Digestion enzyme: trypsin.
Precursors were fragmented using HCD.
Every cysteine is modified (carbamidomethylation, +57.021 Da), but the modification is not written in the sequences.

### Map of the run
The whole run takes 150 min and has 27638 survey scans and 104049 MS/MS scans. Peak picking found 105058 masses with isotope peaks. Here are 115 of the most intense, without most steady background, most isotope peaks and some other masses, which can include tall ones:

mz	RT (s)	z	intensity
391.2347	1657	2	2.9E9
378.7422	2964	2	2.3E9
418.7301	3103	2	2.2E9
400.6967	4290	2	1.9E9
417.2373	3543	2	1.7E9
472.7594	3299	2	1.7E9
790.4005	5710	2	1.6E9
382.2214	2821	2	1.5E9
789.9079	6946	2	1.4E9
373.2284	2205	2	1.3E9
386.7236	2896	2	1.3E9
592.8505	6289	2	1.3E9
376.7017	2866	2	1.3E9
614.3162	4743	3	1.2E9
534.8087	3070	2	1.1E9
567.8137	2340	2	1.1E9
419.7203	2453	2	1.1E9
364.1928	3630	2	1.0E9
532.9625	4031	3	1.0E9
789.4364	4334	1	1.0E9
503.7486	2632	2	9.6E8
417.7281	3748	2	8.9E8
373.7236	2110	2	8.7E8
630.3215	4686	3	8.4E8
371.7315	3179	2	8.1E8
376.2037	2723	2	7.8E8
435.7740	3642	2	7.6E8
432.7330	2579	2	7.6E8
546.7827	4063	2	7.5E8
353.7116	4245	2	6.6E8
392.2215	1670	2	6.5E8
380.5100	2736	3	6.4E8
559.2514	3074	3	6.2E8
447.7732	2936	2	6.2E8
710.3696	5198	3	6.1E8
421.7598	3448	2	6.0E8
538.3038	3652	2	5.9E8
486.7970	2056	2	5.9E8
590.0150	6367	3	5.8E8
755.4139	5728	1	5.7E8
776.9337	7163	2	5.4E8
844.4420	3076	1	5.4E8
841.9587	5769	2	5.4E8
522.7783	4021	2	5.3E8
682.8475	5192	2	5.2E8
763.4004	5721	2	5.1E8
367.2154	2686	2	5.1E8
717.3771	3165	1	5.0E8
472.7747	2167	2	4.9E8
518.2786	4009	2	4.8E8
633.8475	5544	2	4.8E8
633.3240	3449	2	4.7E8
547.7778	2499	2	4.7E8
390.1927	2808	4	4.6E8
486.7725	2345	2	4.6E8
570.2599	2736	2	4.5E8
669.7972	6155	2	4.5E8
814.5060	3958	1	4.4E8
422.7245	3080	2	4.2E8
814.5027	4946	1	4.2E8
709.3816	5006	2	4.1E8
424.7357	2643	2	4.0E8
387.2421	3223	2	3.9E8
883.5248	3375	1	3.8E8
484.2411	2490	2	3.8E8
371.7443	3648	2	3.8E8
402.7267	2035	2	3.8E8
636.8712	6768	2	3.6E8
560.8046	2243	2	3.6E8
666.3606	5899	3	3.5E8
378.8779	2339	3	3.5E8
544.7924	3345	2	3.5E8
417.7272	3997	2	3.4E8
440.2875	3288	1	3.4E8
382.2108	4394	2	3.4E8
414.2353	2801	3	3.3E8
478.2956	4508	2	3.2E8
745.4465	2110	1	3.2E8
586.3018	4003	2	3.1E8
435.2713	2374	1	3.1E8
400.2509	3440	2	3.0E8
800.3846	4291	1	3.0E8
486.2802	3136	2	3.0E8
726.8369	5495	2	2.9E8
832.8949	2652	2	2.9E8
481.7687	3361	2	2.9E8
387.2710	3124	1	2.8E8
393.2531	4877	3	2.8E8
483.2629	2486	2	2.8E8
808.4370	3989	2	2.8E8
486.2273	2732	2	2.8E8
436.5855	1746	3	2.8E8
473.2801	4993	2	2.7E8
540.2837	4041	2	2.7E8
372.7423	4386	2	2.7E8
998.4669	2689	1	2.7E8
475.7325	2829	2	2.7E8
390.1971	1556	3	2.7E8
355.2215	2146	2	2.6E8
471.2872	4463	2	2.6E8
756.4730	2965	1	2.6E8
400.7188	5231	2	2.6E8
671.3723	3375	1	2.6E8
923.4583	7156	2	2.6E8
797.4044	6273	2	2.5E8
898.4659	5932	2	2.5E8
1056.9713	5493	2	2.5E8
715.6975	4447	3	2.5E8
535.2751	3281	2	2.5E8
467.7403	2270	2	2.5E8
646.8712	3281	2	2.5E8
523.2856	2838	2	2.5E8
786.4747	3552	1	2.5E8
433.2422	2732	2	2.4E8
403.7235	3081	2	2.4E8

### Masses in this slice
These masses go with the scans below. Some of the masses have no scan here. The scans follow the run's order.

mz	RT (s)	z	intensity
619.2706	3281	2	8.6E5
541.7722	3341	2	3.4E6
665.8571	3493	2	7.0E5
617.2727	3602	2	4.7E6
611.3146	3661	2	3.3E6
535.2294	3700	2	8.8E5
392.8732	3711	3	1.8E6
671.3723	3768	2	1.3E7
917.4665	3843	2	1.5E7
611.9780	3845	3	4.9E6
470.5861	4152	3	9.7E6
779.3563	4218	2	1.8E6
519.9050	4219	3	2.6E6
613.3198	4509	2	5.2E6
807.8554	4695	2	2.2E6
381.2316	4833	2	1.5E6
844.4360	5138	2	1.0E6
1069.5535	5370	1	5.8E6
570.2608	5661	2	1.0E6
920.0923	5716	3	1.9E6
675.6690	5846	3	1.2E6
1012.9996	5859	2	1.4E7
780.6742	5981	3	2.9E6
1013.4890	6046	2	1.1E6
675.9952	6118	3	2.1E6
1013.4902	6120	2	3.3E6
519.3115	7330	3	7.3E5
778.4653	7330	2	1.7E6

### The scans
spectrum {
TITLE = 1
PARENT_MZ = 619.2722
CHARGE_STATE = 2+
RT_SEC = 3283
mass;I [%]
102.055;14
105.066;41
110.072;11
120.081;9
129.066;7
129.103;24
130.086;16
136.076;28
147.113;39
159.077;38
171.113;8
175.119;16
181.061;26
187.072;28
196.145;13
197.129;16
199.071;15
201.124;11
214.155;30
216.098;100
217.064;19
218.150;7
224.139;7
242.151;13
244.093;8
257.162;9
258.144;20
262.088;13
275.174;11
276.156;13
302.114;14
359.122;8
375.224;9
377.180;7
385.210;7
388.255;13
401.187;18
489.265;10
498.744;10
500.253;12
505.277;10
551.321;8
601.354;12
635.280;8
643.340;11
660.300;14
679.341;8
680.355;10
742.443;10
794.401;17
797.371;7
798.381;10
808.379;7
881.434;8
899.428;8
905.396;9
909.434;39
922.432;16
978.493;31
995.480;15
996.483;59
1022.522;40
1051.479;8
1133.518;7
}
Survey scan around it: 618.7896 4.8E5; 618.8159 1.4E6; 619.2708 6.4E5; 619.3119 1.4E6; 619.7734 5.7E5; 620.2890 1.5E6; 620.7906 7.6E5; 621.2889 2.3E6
Ion assignments: 102.06 is imm. E; 129.10 is y1-H2O; 130.09 is y1-NH3; 147.11 is y1; 159.08 is a2; 187.07 is b2; 258.14 is y2-H2O; 276.16 is y2; 375.22 is y3; 489.27 is y4; 679.34 is y5; 808.38 is y6; 905.40 is y7-NH3; 922.43 is y7; 1051.48 is y8
Matches: {"DAENEW(kyn)NVEK": 0.90}

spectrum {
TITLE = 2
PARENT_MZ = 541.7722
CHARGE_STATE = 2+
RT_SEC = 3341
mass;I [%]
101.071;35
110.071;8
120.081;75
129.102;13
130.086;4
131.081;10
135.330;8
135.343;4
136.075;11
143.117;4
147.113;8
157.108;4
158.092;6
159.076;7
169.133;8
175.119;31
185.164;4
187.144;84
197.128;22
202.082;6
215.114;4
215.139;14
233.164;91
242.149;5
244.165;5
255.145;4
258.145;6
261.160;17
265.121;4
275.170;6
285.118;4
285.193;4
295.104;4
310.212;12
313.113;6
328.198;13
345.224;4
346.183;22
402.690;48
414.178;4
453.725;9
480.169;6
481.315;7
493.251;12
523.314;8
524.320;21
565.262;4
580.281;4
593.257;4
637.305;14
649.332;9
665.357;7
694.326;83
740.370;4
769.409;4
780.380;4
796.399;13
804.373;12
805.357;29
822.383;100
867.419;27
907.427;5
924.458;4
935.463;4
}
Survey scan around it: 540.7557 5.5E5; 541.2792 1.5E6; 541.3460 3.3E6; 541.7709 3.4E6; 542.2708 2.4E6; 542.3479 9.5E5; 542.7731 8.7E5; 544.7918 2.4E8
Ion assignments: 101.07 is imm. Q; 120.08 is imm. F; 157.11 is y1-H2O; 158.09 is y1-NH3; 175.12 is y1; 202.08 is GGS internal; 233.16 is a2; 242.15 is IQ internal; 261.16 is b2; 346.18 is y3; 402.69 is y8-H2O^2+; 493.25 is y4; 580.28 is y5; 637.31 is y6; 694.33 is y7; 804.37 is y8-H2O; 805.36 is y8-NH3; 822.38 is y8; 935.46 is y9
Matches: {"FIQGGSFGNR": 0.99}

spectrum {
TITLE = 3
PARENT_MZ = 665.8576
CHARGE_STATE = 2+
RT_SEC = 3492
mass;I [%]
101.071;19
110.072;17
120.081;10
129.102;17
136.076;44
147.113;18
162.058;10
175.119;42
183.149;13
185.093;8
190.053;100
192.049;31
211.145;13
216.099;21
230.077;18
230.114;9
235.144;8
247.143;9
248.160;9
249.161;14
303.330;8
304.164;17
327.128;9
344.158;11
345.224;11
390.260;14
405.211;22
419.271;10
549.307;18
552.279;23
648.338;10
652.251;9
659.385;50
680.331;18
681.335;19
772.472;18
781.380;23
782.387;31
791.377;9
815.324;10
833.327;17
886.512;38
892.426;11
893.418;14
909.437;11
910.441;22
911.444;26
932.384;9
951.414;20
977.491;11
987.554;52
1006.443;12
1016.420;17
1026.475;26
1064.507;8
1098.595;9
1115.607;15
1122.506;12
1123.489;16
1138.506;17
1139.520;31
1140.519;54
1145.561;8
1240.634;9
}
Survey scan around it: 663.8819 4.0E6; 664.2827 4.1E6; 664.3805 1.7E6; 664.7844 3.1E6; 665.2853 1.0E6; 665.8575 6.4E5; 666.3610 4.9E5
Ion assignments: 101.07 is imm. Q; 175.12 is y1; 216.10 is b2; 327.13 is b3-NH3; 344.16 is b3; 345.22 is y3; 549.31 is y10-H2O^2+; 659.39 is y6; 772.47 is y7; 886.51 is y8; 987.55 is y9; 1098.60 is y10-NH3; 1115.61 is y10
Matches: {"TNQTNINSLAVR": 0.99}

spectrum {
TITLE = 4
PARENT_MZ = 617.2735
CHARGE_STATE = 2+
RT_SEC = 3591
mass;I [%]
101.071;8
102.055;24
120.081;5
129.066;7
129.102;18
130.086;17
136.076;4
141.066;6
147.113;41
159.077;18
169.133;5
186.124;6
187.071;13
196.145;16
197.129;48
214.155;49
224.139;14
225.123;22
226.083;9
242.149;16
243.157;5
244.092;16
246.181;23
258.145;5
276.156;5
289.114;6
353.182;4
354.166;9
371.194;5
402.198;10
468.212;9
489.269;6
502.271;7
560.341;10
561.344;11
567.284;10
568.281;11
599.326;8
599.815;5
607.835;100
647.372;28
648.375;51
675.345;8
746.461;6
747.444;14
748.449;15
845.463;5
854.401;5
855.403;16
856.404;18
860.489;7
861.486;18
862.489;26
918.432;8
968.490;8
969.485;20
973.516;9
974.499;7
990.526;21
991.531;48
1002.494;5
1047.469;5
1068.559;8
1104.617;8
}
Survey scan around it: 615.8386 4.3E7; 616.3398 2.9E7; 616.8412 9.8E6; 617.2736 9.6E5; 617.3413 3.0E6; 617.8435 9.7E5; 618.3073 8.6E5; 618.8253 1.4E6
Compared with scan 1, this peptide measures about 4.00 Da lighter. The peaks in common include scan 1's b2, y1, y2 and y4. Shifted by that mass: scan 1's y5 to 675.35, y7 to 918.43, y8 to 1047.47.
Ion assignments: 102.06 is imm. E; 129.10 is y1-H2O; 130.09 is y1-NH3; 147.11 is y1; 159.08 is a2; 187.07 is b2; 258.15 is y2-H2O; 276.16 is y2; 489.27 is y4; 675.35 is y5; 918.43 is y7; 1047.47 is y8
Matches: {"DAENEWNVEK": 0.90}

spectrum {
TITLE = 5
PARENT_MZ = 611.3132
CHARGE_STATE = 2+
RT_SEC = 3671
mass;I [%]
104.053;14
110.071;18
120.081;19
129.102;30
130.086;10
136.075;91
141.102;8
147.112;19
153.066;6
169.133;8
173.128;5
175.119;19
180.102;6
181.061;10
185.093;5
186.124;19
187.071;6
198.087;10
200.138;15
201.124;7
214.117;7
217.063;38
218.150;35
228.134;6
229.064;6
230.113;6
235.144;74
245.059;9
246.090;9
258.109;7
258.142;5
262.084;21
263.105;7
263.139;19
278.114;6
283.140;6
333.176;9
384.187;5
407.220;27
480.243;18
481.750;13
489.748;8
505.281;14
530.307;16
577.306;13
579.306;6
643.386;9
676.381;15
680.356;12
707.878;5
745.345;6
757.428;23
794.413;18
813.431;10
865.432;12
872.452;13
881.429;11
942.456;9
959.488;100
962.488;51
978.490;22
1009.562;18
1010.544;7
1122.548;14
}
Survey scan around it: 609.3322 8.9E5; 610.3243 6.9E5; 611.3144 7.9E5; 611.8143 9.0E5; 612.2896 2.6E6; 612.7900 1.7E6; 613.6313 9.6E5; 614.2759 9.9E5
Ion assignments: 136.08 is imm. Y; 175.12 is y1; 235.14 is a2; 263.14 is b2; 480.24 is y8^2+; 530.31 is y4; 643.39 is y5; 757.43 is y6; 872.45 is y7; 942.46 is y8-NH3; 959.49 is y8; 1122.55 is y9
Matches: {"VYSDNLNLQR": 0.99}

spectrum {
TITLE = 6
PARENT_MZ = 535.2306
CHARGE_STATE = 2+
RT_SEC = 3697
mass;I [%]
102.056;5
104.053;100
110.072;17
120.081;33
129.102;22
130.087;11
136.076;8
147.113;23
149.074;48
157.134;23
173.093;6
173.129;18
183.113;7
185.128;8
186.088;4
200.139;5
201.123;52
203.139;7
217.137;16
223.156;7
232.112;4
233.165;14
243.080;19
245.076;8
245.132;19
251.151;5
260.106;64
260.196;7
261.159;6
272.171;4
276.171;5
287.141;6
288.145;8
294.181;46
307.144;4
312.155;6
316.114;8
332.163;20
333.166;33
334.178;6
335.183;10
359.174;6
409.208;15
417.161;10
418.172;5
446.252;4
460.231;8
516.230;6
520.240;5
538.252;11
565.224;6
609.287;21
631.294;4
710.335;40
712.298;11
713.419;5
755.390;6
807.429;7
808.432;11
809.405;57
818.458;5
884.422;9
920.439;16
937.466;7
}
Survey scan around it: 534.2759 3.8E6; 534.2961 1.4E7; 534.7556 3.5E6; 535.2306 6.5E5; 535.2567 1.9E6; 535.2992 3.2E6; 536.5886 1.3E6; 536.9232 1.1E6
Ion assignments: 102.06 is a1; 120.08 is imm. F; 129.10 is y1-H2O; 130.09 is y1-NH3; 147.11 is y1; 245.08 is b2; 307.14 is y2; 418.17 is y3-H2O; 565.22 is y4; 712.30 is y5
Matches: {"EDIFEECK": 0.90}

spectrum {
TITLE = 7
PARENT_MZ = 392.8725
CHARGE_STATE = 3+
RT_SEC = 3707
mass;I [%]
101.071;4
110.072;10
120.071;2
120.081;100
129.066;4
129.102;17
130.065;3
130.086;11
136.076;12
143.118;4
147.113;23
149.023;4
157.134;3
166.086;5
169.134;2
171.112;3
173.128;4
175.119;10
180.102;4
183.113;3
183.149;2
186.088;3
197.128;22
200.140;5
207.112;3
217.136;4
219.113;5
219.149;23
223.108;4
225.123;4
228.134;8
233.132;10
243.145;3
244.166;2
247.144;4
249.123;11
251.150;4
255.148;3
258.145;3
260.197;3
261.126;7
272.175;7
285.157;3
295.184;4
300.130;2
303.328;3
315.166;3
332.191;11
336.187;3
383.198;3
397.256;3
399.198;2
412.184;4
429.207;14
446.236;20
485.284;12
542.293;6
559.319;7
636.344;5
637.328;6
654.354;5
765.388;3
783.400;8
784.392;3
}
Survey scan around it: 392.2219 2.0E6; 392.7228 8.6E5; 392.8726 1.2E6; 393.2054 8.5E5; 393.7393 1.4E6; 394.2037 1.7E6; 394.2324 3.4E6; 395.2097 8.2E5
Ion assignments: 101.07 is imm. Q; 110.07 is imm. H; 120.08 is imm. F; 129.10 is y1-H2O; 130.09 is y1-NH3; 147.11 is y1; 219.15 is a2; 247.14 is b2; 251.15 is HL internal; 260.20 is y2; 383.20 is y6-H2O^2+; 397.26 is y3; 636.34 is y5-H2O; 637.33 is y5-NH3; 654.35 is y5; 765.39 is y6-H2O; 783.40 is y6
Matches: {"FVFEQEHLK": 0.95}

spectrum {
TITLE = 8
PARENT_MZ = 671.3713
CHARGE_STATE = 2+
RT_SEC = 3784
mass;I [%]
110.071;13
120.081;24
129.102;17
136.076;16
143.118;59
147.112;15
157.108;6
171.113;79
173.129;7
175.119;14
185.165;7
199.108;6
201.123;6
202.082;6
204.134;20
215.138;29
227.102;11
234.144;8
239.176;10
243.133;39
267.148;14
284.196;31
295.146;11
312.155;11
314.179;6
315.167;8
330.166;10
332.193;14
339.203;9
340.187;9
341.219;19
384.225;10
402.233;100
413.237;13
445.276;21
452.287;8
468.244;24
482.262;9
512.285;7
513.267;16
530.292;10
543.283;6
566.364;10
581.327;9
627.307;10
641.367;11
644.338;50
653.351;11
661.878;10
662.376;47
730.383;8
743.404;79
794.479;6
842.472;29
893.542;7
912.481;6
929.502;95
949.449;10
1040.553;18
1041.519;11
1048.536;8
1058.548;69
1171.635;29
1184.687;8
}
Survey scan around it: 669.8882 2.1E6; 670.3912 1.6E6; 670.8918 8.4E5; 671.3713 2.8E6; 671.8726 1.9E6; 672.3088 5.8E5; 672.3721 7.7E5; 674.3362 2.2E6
Ion assignments: 129.10 is y1-H2O; 143.12 is a2; 147.11 is y1; 171.11 is b2; 199.11 is PT internal; 204.13 is y2; 215.14 is IE-CO internal; 243.13 is IE internal; 284.20 is b3; 312.16 is IES-H2O internal; 330.17 is IES internal; 384.23 is y4-H2O; 402.23 is y4; 413.24 is b4; 482.26 is b5-H2O; 512.29 is y5-H2O; 513.27 is y5-NH3; 530.29 is y5; 581.33 is b6-H2O; 627.31 is y6-NH3; 644.34 is y6; 743.40 is y7; 842.47 is y8; 912.48 is y9-NH3; 929.50 is y9; 1041.52 is y10-NH3; 1058.55 is y10; 1171.64 is y11
Matches: {"AVIESVVNQPTGK": 0.99}

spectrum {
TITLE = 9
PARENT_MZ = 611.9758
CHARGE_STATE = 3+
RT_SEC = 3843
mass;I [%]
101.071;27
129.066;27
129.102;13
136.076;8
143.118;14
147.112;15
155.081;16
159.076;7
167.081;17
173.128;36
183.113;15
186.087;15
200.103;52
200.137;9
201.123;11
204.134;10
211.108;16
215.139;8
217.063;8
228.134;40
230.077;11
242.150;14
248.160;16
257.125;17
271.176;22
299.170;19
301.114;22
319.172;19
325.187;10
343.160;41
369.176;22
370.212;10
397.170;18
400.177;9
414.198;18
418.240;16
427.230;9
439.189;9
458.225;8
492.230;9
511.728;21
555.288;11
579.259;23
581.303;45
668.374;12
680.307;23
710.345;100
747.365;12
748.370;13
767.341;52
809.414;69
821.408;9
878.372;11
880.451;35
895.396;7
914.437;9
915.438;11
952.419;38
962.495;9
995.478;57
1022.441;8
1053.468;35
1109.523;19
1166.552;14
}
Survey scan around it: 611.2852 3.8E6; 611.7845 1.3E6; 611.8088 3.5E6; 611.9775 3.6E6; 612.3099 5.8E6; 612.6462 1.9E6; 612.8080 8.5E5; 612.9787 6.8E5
Ion assignments: 101.07 is a2; 129.07 is b2; 129.10 is y1-H2O; 147.11 is y1; 200.10 is b3; 242.15 is AAV internal; 248.16 is y2; 257.13 is QGA internal; 271.18 is a4; 299.17 is b4; 427.23 is b5; 492.23 is y4; 555.29 is b7; 579.26 is y5; 668.37 is b8; 680.31 is y6; 767.34 is y7; 878.37 is y8-NH3; 895.40 is y8; 952.42 is y9; 1053.47 is y10; 1166.55 is y11
Matches: {"GAAVQGAILTGQSTSDETK": 0.99}

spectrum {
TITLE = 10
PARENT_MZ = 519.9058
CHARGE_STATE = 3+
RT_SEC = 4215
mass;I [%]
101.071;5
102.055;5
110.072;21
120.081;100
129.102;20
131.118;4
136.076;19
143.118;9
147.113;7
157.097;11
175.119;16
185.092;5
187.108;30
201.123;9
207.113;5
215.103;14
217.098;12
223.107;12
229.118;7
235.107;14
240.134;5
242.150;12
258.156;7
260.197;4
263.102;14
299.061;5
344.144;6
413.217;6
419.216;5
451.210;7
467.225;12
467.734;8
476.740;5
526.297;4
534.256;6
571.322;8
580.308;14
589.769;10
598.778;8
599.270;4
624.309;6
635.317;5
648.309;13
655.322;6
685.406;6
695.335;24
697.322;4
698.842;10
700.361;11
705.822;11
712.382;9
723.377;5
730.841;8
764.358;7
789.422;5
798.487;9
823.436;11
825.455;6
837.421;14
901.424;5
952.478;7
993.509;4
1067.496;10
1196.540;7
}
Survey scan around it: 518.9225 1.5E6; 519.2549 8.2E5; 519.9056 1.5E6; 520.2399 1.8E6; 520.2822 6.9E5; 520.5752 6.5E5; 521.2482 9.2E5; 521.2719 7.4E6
Ion assignments: 102.06 is imm. E; 120.08 is imm. F; 136.08 is imm. Y; 175.12 is y1; 187.11 is DV-CO internal; 201.12 is VE-CO internal; 215.10 is DV internal; 229.12 is VE internal; 235.11 is a2; 263.10 is b2; 344.14 is DVE internal; 467.23 is y3; 467.73 is y7-H2O^2+; 476.74 is y7^2+; 534.26 is y8^2+; 580.31 is y4; 589.77 is y9-H2O^2+; 598.78 is y9^2+; 648.31 is y10^2+; 695.34 is y5; 705.82 is y11^2+; 823.44 is y6; 952.48 is y7; 1067.50 is y8; 1196.54 is y9
Matches: {"FDVEDEKDIYER": 0.99}

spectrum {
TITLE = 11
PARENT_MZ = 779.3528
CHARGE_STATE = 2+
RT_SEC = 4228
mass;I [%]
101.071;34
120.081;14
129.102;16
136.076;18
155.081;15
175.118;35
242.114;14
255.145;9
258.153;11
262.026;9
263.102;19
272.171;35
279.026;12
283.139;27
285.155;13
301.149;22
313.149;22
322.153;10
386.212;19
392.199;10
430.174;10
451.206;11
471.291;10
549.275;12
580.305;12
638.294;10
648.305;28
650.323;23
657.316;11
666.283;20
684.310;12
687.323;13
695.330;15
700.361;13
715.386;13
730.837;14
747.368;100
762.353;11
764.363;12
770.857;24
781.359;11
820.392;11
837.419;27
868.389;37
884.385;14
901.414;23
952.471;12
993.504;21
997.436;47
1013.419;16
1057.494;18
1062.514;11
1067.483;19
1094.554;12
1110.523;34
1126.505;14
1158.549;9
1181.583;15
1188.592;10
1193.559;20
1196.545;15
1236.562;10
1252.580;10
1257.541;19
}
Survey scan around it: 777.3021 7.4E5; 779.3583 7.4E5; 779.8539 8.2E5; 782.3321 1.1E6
The same neutral mass as scan 10, in a different charge state and at about the same time. Shared peaks include that scan's b2, y1, y4, y5, y7, y8, y9 and y10^2+.
Ion assignments: 120.08 is imm. F; 136.08 is imm. Y; 175.12 is y1; 263.10 is b2; 580.31 is y4; 648.31 is y10^2+; 695.33 is y5; 952.47 is y7; 1067.48 is y8; 1196.55 is y9
Matches: {"FDVEDEKDIYER": 0.99}

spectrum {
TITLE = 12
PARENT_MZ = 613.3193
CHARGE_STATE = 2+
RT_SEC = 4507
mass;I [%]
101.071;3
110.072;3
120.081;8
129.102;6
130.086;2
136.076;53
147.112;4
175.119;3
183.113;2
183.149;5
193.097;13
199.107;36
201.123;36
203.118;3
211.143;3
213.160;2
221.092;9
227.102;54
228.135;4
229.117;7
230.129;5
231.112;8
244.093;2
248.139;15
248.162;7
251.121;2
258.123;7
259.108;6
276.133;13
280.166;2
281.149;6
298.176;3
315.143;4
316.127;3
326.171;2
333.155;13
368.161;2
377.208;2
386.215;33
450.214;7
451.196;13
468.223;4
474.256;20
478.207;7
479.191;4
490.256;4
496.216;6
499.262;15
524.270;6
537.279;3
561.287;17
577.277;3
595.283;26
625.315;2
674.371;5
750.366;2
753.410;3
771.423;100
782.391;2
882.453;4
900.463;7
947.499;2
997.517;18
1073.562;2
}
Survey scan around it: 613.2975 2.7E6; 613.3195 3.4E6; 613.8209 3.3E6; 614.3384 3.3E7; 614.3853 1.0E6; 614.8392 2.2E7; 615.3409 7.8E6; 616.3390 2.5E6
Ion assignments: 129.10 is y1-H2O; 130.09 is y1-NH3; 147.11 is y1; 183.15 is LP-CO internal; 199.11 is PE-CO internal; 201.12 is a2; 211.14 is LP internal; 227.10 is PE internal; 229.12 is b2; 248.16 is y2; 281.15 is y5^2+; 298.18 is a3; 326.17 is b3; 377.21 is y3; 386.22 is y7^2+; 474.26 is y4; 490.26 is y9-H2O^2+; 499.26 is y9^2+; 524.27 is PEPIS internal; 561.29 is y5; 625.32 is PISPET internal; 674.37 is y6; 753.41 is y7-H2O; 771.42 is y7; 882.45 is y8-H2O; 900.46 is y8; 997.52 is y9
Matches: {"DLPEPISPETK": 0.99}

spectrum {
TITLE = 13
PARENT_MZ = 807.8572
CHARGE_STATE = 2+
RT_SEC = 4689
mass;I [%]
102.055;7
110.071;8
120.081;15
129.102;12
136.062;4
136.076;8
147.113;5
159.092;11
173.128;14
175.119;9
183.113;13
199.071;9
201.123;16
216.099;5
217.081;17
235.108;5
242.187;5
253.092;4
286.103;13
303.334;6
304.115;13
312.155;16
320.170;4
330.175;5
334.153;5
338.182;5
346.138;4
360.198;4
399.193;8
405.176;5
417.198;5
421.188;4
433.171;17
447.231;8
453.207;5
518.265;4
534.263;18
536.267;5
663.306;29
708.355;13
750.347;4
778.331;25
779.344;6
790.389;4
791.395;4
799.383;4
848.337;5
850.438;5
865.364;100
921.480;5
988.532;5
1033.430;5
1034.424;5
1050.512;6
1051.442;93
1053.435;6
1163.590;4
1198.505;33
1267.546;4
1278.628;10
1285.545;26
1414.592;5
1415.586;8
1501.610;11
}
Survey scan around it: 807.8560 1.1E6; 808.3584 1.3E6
Ion assignments: 102.06 is imm. E; 120.08 is imm. F; 159.09 is imm. W; 173.13 is a2; 175.12 is y1; 183.11 is b2-H2O; 199.07 is SE-H2O internal; 201.12 is b2; 217.08 is SE internal; 235.11 is SF internal; 286.10 is SES-H2O internal; 304.12 is SES internal; 312.16 is b3-H2O; 334.15 is FW internal; 360.20 is y3; 399.19 is b4-H2O; 417.20 is b4; 421.19 is SFW internal; 447.23 is y4; 534.26 is y5; 663.31 is y6; 750.35 is b6; 778.33 is y7; 848.34 is y8-NH3; 865.36 is y8; 1033.43 is y9-H2O; 1034.42 is y9-NH3; 1051.44 is y9; 1198.51 is y10; 1267.55 is y11-H2O; 1285.55 is y11; 1414.59 is y12; 1415.59 is y12 iso1; 1501.61 is y13
Matches: {"ISESFWSDESSANR": 0.99}

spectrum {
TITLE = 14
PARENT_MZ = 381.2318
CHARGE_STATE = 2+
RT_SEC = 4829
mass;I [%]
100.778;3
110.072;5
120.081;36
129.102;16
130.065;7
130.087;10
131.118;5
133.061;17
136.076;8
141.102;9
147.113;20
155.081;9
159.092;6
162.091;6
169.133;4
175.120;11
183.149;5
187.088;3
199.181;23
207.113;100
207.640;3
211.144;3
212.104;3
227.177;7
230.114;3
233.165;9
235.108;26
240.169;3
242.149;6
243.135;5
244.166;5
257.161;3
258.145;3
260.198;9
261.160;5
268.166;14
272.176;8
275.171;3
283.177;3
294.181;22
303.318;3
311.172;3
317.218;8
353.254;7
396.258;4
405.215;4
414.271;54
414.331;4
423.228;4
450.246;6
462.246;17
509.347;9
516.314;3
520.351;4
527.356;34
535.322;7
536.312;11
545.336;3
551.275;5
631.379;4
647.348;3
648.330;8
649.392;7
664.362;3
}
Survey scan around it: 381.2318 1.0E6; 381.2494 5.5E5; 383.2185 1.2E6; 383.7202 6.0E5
Ion assignments: none
Matches: not identified

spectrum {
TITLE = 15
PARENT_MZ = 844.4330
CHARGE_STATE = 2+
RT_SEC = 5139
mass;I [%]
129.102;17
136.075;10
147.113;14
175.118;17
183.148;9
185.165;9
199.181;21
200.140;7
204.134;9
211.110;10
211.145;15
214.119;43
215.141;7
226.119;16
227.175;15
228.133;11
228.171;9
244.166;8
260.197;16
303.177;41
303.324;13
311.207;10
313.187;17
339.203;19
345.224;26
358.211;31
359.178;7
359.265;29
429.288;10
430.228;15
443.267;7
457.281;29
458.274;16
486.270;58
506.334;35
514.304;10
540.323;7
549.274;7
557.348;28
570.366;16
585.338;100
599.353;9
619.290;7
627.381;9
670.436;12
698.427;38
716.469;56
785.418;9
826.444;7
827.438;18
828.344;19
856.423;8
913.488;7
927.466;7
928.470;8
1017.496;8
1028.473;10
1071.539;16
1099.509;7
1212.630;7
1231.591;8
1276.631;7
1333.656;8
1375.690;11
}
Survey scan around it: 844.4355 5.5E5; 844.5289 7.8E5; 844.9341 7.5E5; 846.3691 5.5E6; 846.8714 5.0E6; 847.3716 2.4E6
Ion assignments: 129.10 is y1-H2O; 147.11 is y1; 199.18 is a2; 204.13 is y2; 227.18 is b2; 430.23 is y4; 785.42 is y7; 913.49 is y8; 1071.54 is y10
Matches: {"LIENFSAQLQNPEGK": 0.85}

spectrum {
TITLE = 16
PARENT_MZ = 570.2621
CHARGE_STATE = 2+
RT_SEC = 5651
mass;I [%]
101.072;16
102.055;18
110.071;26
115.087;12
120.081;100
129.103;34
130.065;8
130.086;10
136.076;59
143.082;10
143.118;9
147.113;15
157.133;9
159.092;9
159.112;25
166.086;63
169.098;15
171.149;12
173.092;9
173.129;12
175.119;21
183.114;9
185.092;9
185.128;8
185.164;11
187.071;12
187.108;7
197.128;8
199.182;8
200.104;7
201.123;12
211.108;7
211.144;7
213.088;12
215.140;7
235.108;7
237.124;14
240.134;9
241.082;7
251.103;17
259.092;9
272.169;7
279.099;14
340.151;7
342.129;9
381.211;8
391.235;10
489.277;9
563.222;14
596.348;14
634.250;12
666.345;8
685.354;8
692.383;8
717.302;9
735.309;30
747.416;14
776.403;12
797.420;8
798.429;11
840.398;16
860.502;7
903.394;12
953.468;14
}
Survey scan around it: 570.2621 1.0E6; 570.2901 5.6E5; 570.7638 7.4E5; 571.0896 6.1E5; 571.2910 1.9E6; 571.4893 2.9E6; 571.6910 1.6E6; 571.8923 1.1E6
Ion assignments: 110.07 is imm. H; 120.08 is imm. F; 136.08 is imm. Y; 166.09 is y1; 235.11 is a2; 237.12 is y2; 240.13 is PAA internal; 563.22 is b4; 717.30 is b6-H2O; 735.31 is b6; 903.39 is b8
Matches: {"DFYHATPAAF": 0.99}

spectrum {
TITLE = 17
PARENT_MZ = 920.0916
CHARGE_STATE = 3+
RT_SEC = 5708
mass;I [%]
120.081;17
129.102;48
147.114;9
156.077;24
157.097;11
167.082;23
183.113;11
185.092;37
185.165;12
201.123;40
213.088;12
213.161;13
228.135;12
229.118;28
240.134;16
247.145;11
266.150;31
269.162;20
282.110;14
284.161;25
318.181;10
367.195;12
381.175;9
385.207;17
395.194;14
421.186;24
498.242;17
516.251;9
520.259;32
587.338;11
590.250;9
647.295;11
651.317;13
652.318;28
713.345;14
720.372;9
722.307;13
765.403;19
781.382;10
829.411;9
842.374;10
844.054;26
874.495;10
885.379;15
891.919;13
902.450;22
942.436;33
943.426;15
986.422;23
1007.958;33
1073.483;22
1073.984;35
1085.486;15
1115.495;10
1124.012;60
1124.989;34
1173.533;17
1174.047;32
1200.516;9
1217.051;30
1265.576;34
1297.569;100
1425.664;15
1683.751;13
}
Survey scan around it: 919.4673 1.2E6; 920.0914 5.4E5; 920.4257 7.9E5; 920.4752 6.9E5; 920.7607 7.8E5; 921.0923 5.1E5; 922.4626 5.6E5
Ion assignments: 129.10 is y1-H2O; 147.11 is y1; 157.10 is VG internal; 167.08 is PS-H2O internal; 185.09 is PS internal; 201.12 is a2; 213.09 is DP internal; 229.12 is b2; 266.15 is PSV-H2O internal; 284.16 is PSV internal; 385.21 is PSVT internal; 395.19 is b4-H2O; 421.19 is y4; 516.25 is PSVTM internal; 520.26 is y5; 713.35 is y13^2+; 722.31 is y7; 842.37 is y15^2+; 844.05 is y23^3+; 885.38 is y8; 891.92 is y16^2+; 942.44 is y17^2+; 986.42 is y9; 1007.96 is y18^2+; 1073.48 is y19^2+; 1073.98 is y19^2+ iso1; 1085.49 is y10; 1115.50 is y20-NH3^2+; 1124.01 is y20^2+; 1173.53 is y21^2+; 1200.52 is y11; 1217.05 is y22^2+; 1265.58 is y23^2+; 1297.57 is y12; 1425.66 is y13; 1683.75 is y15
Matches: {"IDPSVTMMTVEEKPDVTYSDVGGCK": 0.99}

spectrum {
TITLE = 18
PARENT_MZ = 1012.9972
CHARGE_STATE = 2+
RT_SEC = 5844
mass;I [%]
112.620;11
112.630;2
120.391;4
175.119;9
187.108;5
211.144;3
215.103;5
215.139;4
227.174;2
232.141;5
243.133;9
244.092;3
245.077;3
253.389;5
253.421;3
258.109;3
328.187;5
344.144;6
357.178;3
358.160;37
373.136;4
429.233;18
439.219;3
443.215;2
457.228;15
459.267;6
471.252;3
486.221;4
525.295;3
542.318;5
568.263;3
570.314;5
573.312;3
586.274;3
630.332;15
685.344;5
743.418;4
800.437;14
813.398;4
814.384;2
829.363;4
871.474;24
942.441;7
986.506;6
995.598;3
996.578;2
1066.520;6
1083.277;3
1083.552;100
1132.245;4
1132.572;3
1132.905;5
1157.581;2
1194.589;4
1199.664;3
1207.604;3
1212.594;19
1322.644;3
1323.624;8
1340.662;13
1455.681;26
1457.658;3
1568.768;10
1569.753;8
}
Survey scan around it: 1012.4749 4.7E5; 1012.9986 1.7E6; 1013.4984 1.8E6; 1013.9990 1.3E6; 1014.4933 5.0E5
Ion assignments: 175.12 is y1; 187.11 is DV-CO internal; 215.10 is DV internal; 215.14 is a2; 232.14 is y2; 243.13 is b2; 244.09 is DQ internal; 245.08 is ED internal; 258.11 is QE internal; 328.19 is DVL internal; 344.14 is EDV internal; 357.18 is LDQ internal; 358.16 is b3; 373.14 is DQE internal; 429.23 is a4; 439.22 is b4-H2O; 443.22 is DVLD internal; 457.23 is b4; 459.27 is y5; 486.22 is LDQE internal; 542.32 is a5; 570.31 is b5; 573.31 is y6; 630.33 is y7; 685.34 is b6; 743.42 is y8; 800.44 is y9; 813.40 is b7; 871.47 is y10; 942.44 is b8; 986.51 is y11; 1066.52 is y12-NH3; 1083.55 is y12; 1194.59 is y13-H2O; 1212.59 is y13; 1322.64 is y14-H2O; 1323.62 is y14-NH3; 1340.66 is y14; 1455.68 is y15; 1568.77 is y16
Matches: {"LEDVLDQEPDAGLGNGGLGR": 0.99}

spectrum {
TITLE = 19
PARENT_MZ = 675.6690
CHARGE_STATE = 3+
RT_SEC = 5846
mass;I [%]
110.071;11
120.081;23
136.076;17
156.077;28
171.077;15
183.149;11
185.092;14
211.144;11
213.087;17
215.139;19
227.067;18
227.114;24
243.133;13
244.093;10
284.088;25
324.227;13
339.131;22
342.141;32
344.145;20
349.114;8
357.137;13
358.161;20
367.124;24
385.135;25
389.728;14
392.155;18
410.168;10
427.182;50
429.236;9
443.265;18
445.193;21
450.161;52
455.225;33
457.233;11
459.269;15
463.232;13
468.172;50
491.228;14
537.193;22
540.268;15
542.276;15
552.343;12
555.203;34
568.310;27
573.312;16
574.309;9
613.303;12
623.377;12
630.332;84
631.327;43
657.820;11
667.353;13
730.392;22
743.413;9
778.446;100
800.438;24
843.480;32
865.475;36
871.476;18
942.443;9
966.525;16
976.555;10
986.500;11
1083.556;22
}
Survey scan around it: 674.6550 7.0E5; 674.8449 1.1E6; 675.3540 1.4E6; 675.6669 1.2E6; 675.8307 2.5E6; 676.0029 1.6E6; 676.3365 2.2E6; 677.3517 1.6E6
Same neutral mass as scan 18, in a different charge state and at about the same time. The peaks in common include that scan's y5, y6, y7, y8, y9, y10, y11 and y12.
Ion assignments: 215.14 is a2; 243.13 is b2; 244.09 is DAG internal; 344.15 is EDV internal; 358.16 is b3; 429.24 is a4; 457.23 is b4; 459.27 is y5; 542.28 is y12^2+; 573.31 is y6; 613.30 is y7-NH3; 630.33 is y7; 743.41 is y8; 800.44 is y9; 871.48 is y10; 942.44 is b8; 986.50 is y11; 1083.56 is y12
Matches: {"LEDVLDQEPDAGLGNGGLGR": 0.99}

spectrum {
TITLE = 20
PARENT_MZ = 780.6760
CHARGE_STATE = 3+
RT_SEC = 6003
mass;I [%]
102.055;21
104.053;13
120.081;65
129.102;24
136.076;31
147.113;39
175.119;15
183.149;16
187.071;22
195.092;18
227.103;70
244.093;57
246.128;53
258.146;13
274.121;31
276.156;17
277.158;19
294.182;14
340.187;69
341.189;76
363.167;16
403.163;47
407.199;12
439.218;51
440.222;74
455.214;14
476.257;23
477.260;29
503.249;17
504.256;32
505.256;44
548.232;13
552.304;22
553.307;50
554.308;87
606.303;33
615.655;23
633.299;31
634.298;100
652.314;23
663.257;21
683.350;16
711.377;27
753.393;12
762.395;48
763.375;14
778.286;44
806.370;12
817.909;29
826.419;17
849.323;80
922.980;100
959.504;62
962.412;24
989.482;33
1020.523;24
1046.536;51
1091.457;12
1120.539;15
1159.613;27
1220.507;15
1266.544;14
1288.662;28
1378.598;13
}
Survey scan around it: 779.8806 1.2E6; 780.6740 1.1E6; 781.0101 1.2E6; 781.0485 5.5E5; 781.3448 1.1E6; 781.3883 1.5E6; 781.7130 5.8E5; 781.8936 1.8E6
Ion assignments: 102.06 is imm. E; 104.05 is imm. M; 120.08 is imm. F; 136.08 is imm. Y; 175.12 is y1; 548.23 is y4; 663.26 is y5; 778.29 is y6; 826.42 is b8; 849.32 is y7; 962.41 is y8; 989.48 is b9; 1091.46 is y9; 1120.54 is b10; 1220.51 is y10; 1378.60 is b12
Matches: {"IFGGHVSQYMEELADDDEER": 0.99}

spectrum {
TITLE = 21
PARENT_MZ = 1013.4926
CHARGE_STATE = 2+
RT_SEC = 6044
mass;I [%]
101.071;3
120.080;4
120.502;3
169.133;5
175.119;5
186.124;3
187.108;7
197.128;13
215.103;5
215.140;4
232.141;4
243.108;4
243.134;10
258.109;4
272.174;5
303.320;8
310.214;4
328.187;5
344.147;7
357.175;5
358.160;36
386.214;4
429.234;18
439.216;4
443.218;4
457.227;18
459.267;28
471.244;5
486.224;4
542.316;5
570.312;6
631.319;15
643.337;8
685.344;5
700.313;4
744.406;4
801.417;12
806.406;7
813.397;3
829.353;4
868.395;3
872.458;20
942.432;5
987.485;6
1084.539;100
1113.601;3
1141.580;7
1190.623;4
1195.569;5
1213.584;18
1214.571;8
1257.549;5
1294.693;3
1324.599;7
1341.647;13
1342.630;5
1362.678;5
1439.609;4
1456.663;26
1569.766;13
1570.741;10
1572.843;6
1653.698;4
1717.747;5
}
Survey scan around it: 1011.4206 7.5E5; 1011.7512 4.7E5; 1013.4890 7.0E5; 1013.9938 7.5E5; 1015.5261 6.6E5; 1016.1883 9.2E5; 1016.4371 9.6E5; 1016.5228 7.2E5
Relative to scan 19, this peptide measures about 0.99 Da heavier. Shared peaks include scan 19's b2, b3, b4, b8 and y5. Moved by the same mass: that scan's y7 to 631.32, y8 to 744.41, y9 to 801.42, y10 to 872.46, y11 to 987.49.
Ion assignments: 101.07 is imm. Q; 175.12 is y1; 187.11 is DV-CO internal; 215.10 is DV internal; 215.14 is a2; 232.14 is y2; 243.13 is b2; 258.11 is QE internal; 328.19 is DVL internal; 344.15 is EDV internal; 357.18 is LDQ internal; 358.16 is b3; 429.23 is a4; 439.22 is b4-H2O; 457.23 is b4; 459.27 is y5; 542.32 is a5; 570.31 is b5; 631.32 is y7; 685.34 is b6; 744.41 is y8; 801.42 is y9; 813.40 is b7; 872.46 is y10; 942.43 is b8; 987.49 is y11; 1084.54 is y12; 1195.57 is y13-H2O; 1213.58 is y13; 1324.60 is y14-NH3; 1341.65 is y14; 1456.66 is y15; 1569.77 is y16
Matches: {"LEDVLDQEPDAGLGN(deam)GGLGR": 0.98}

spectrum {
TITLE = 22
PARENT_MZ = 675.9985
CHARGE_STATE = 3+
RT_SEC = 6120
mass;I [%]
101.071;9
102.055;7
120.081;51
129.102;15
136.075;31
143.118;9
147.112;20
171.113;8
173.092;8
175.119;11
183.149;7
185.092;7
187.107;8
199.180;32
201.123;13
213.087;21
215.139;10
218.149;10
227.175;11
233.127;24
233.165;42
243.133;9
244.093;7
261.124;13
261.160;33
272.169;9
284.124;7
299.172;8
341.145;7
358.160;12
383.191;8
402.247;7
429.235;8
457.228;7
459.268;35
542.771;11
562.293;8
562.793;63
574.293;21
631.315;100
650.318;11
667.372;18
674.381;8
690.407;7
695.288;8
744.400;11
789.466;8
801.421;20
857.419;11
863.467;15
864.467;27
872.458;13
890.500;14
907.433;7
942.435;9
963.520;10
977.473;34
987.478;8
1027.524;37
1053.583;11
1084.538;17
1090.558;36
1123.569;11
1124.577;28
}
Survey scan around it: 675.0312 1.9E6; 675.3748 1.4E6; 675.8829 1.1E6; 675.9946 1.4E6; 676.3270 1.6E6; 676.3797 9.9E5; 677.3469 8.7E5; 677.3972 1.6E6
Same neutral mass as scan 21, in a different charge state. The peaks in common include scan 21's y1, y5, y7, y8, y9, y10, y11 and y12.
Ion assignments: 101.07 is imm. Q; 102.06 is imm. E; 175.12 is y1; 215.14 is a2; 243.13 is b2; 244.09 is DAG internal; 284.12 is PDA internal; 299.17 is AGLG internal; 341.15 is PDAG internal; 358.16 is b3; 402.25 is y4; 429.24 is a4; 457.23 is b4; 459.27 is y5; 542.77 is y12^2+; 574.29 is y6; 631.32 is y7; 744.40 is y8; 801.42 is y9; 872.46 is y10; 942.44 is b8; 987.48 is y11; 1084.54 is y12
Matches: {"LEDVLDQEPDAGLGN(deam)GGLGR": 0.99}

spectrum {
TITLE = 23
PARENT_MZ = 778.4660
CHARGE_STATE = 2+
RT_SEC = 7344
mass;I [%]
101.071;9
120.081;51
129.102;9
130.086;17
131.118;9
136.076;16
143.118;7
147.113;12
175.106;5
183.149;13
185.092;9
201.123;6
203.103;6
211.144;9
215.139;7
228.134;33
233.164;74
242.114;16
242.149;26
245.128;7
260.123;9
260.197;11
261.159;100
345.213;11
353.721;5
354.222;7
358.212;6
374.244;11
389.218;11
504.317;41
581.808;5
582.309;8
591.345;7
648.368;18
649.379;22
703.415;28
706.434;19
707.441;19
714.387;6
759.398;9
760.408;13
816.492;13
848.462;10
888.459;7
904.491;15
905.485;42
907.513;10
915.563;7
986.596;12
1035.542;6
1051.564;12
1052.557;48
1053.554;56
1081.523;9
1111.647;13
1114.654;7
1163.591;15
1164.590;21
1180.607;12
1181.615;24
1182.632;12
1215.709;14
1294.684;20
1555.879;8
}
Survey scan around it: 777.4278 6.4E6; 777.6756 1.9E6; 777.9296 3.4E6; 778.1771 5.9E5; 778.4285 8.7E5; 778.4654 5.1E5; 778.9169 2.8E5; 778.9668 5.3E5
Ion assignments: 101.07 is imm. Q; 120.08 is imm. F; 129.10 is y1-H2O; 130.09 is y1-NH3; 147.11 is y1; 201.12 is y2-NH3; 228.13 is b2; 703.42 is y6; 816.49 is y7; 915.56 is y8; 986.60 is y9; 1114.65 is y10; 1215.71 is y11
Matches: {"INITQAVLPIFQAK": 0.99}

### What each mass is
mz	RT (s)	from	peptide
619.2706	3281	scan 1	DAENEW(kyn)NVEK
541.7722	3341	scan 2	FIQGGSFGNR
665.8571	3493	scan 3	TNQTNINSLAVR
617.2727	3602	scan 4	DAENEWNVEK
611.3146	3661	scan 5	VYSDNLNLQR
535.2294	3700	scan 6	EDIFEECK
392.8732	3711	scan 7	FVFEQEHLK
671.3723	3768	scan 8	AVIESVVNQPTGK
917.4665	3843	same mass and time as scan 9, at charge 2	GAAVQGAILTGQSTSDETK
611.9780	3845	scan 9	GAAVQGAILTGQSTSDETK
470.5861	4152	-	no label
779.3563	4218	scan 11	FDVEDEKDIYER
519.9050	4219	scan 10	FDVEDEKDIYER
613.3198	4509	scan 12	DLPEPISPETK
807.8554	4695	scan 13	ISESFWSDESSANR
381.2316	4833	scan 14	no label
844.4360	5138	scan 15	LIENFSAQLQNPEGK
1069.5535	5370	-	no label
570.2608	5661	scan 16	DFYHATPAAF
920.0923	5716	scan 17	IDPSVTMMTVEEKPDVTYSDVGGCK
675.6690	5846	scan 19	LEDVLDQEPDAGLGNGGLGR
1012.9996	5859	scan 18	LEDVLDQEPDAGLGNGGLGR
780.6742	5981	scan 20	IFGGHVSQYMEELADDDEER
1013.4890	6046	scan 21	LEDVLDQEPDAGLGN(deam)GGLGR
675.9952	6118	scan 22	LEDVLDQEPDAGLGN(deam)GGLGR
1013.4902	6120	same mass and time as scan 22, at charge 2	LEDVLDQEPDAGLGN(deam)GGLGR
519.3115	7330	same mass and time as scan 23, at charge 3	INITQAVLPIFQAK
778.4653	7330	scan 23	INITQAVLPIFQAK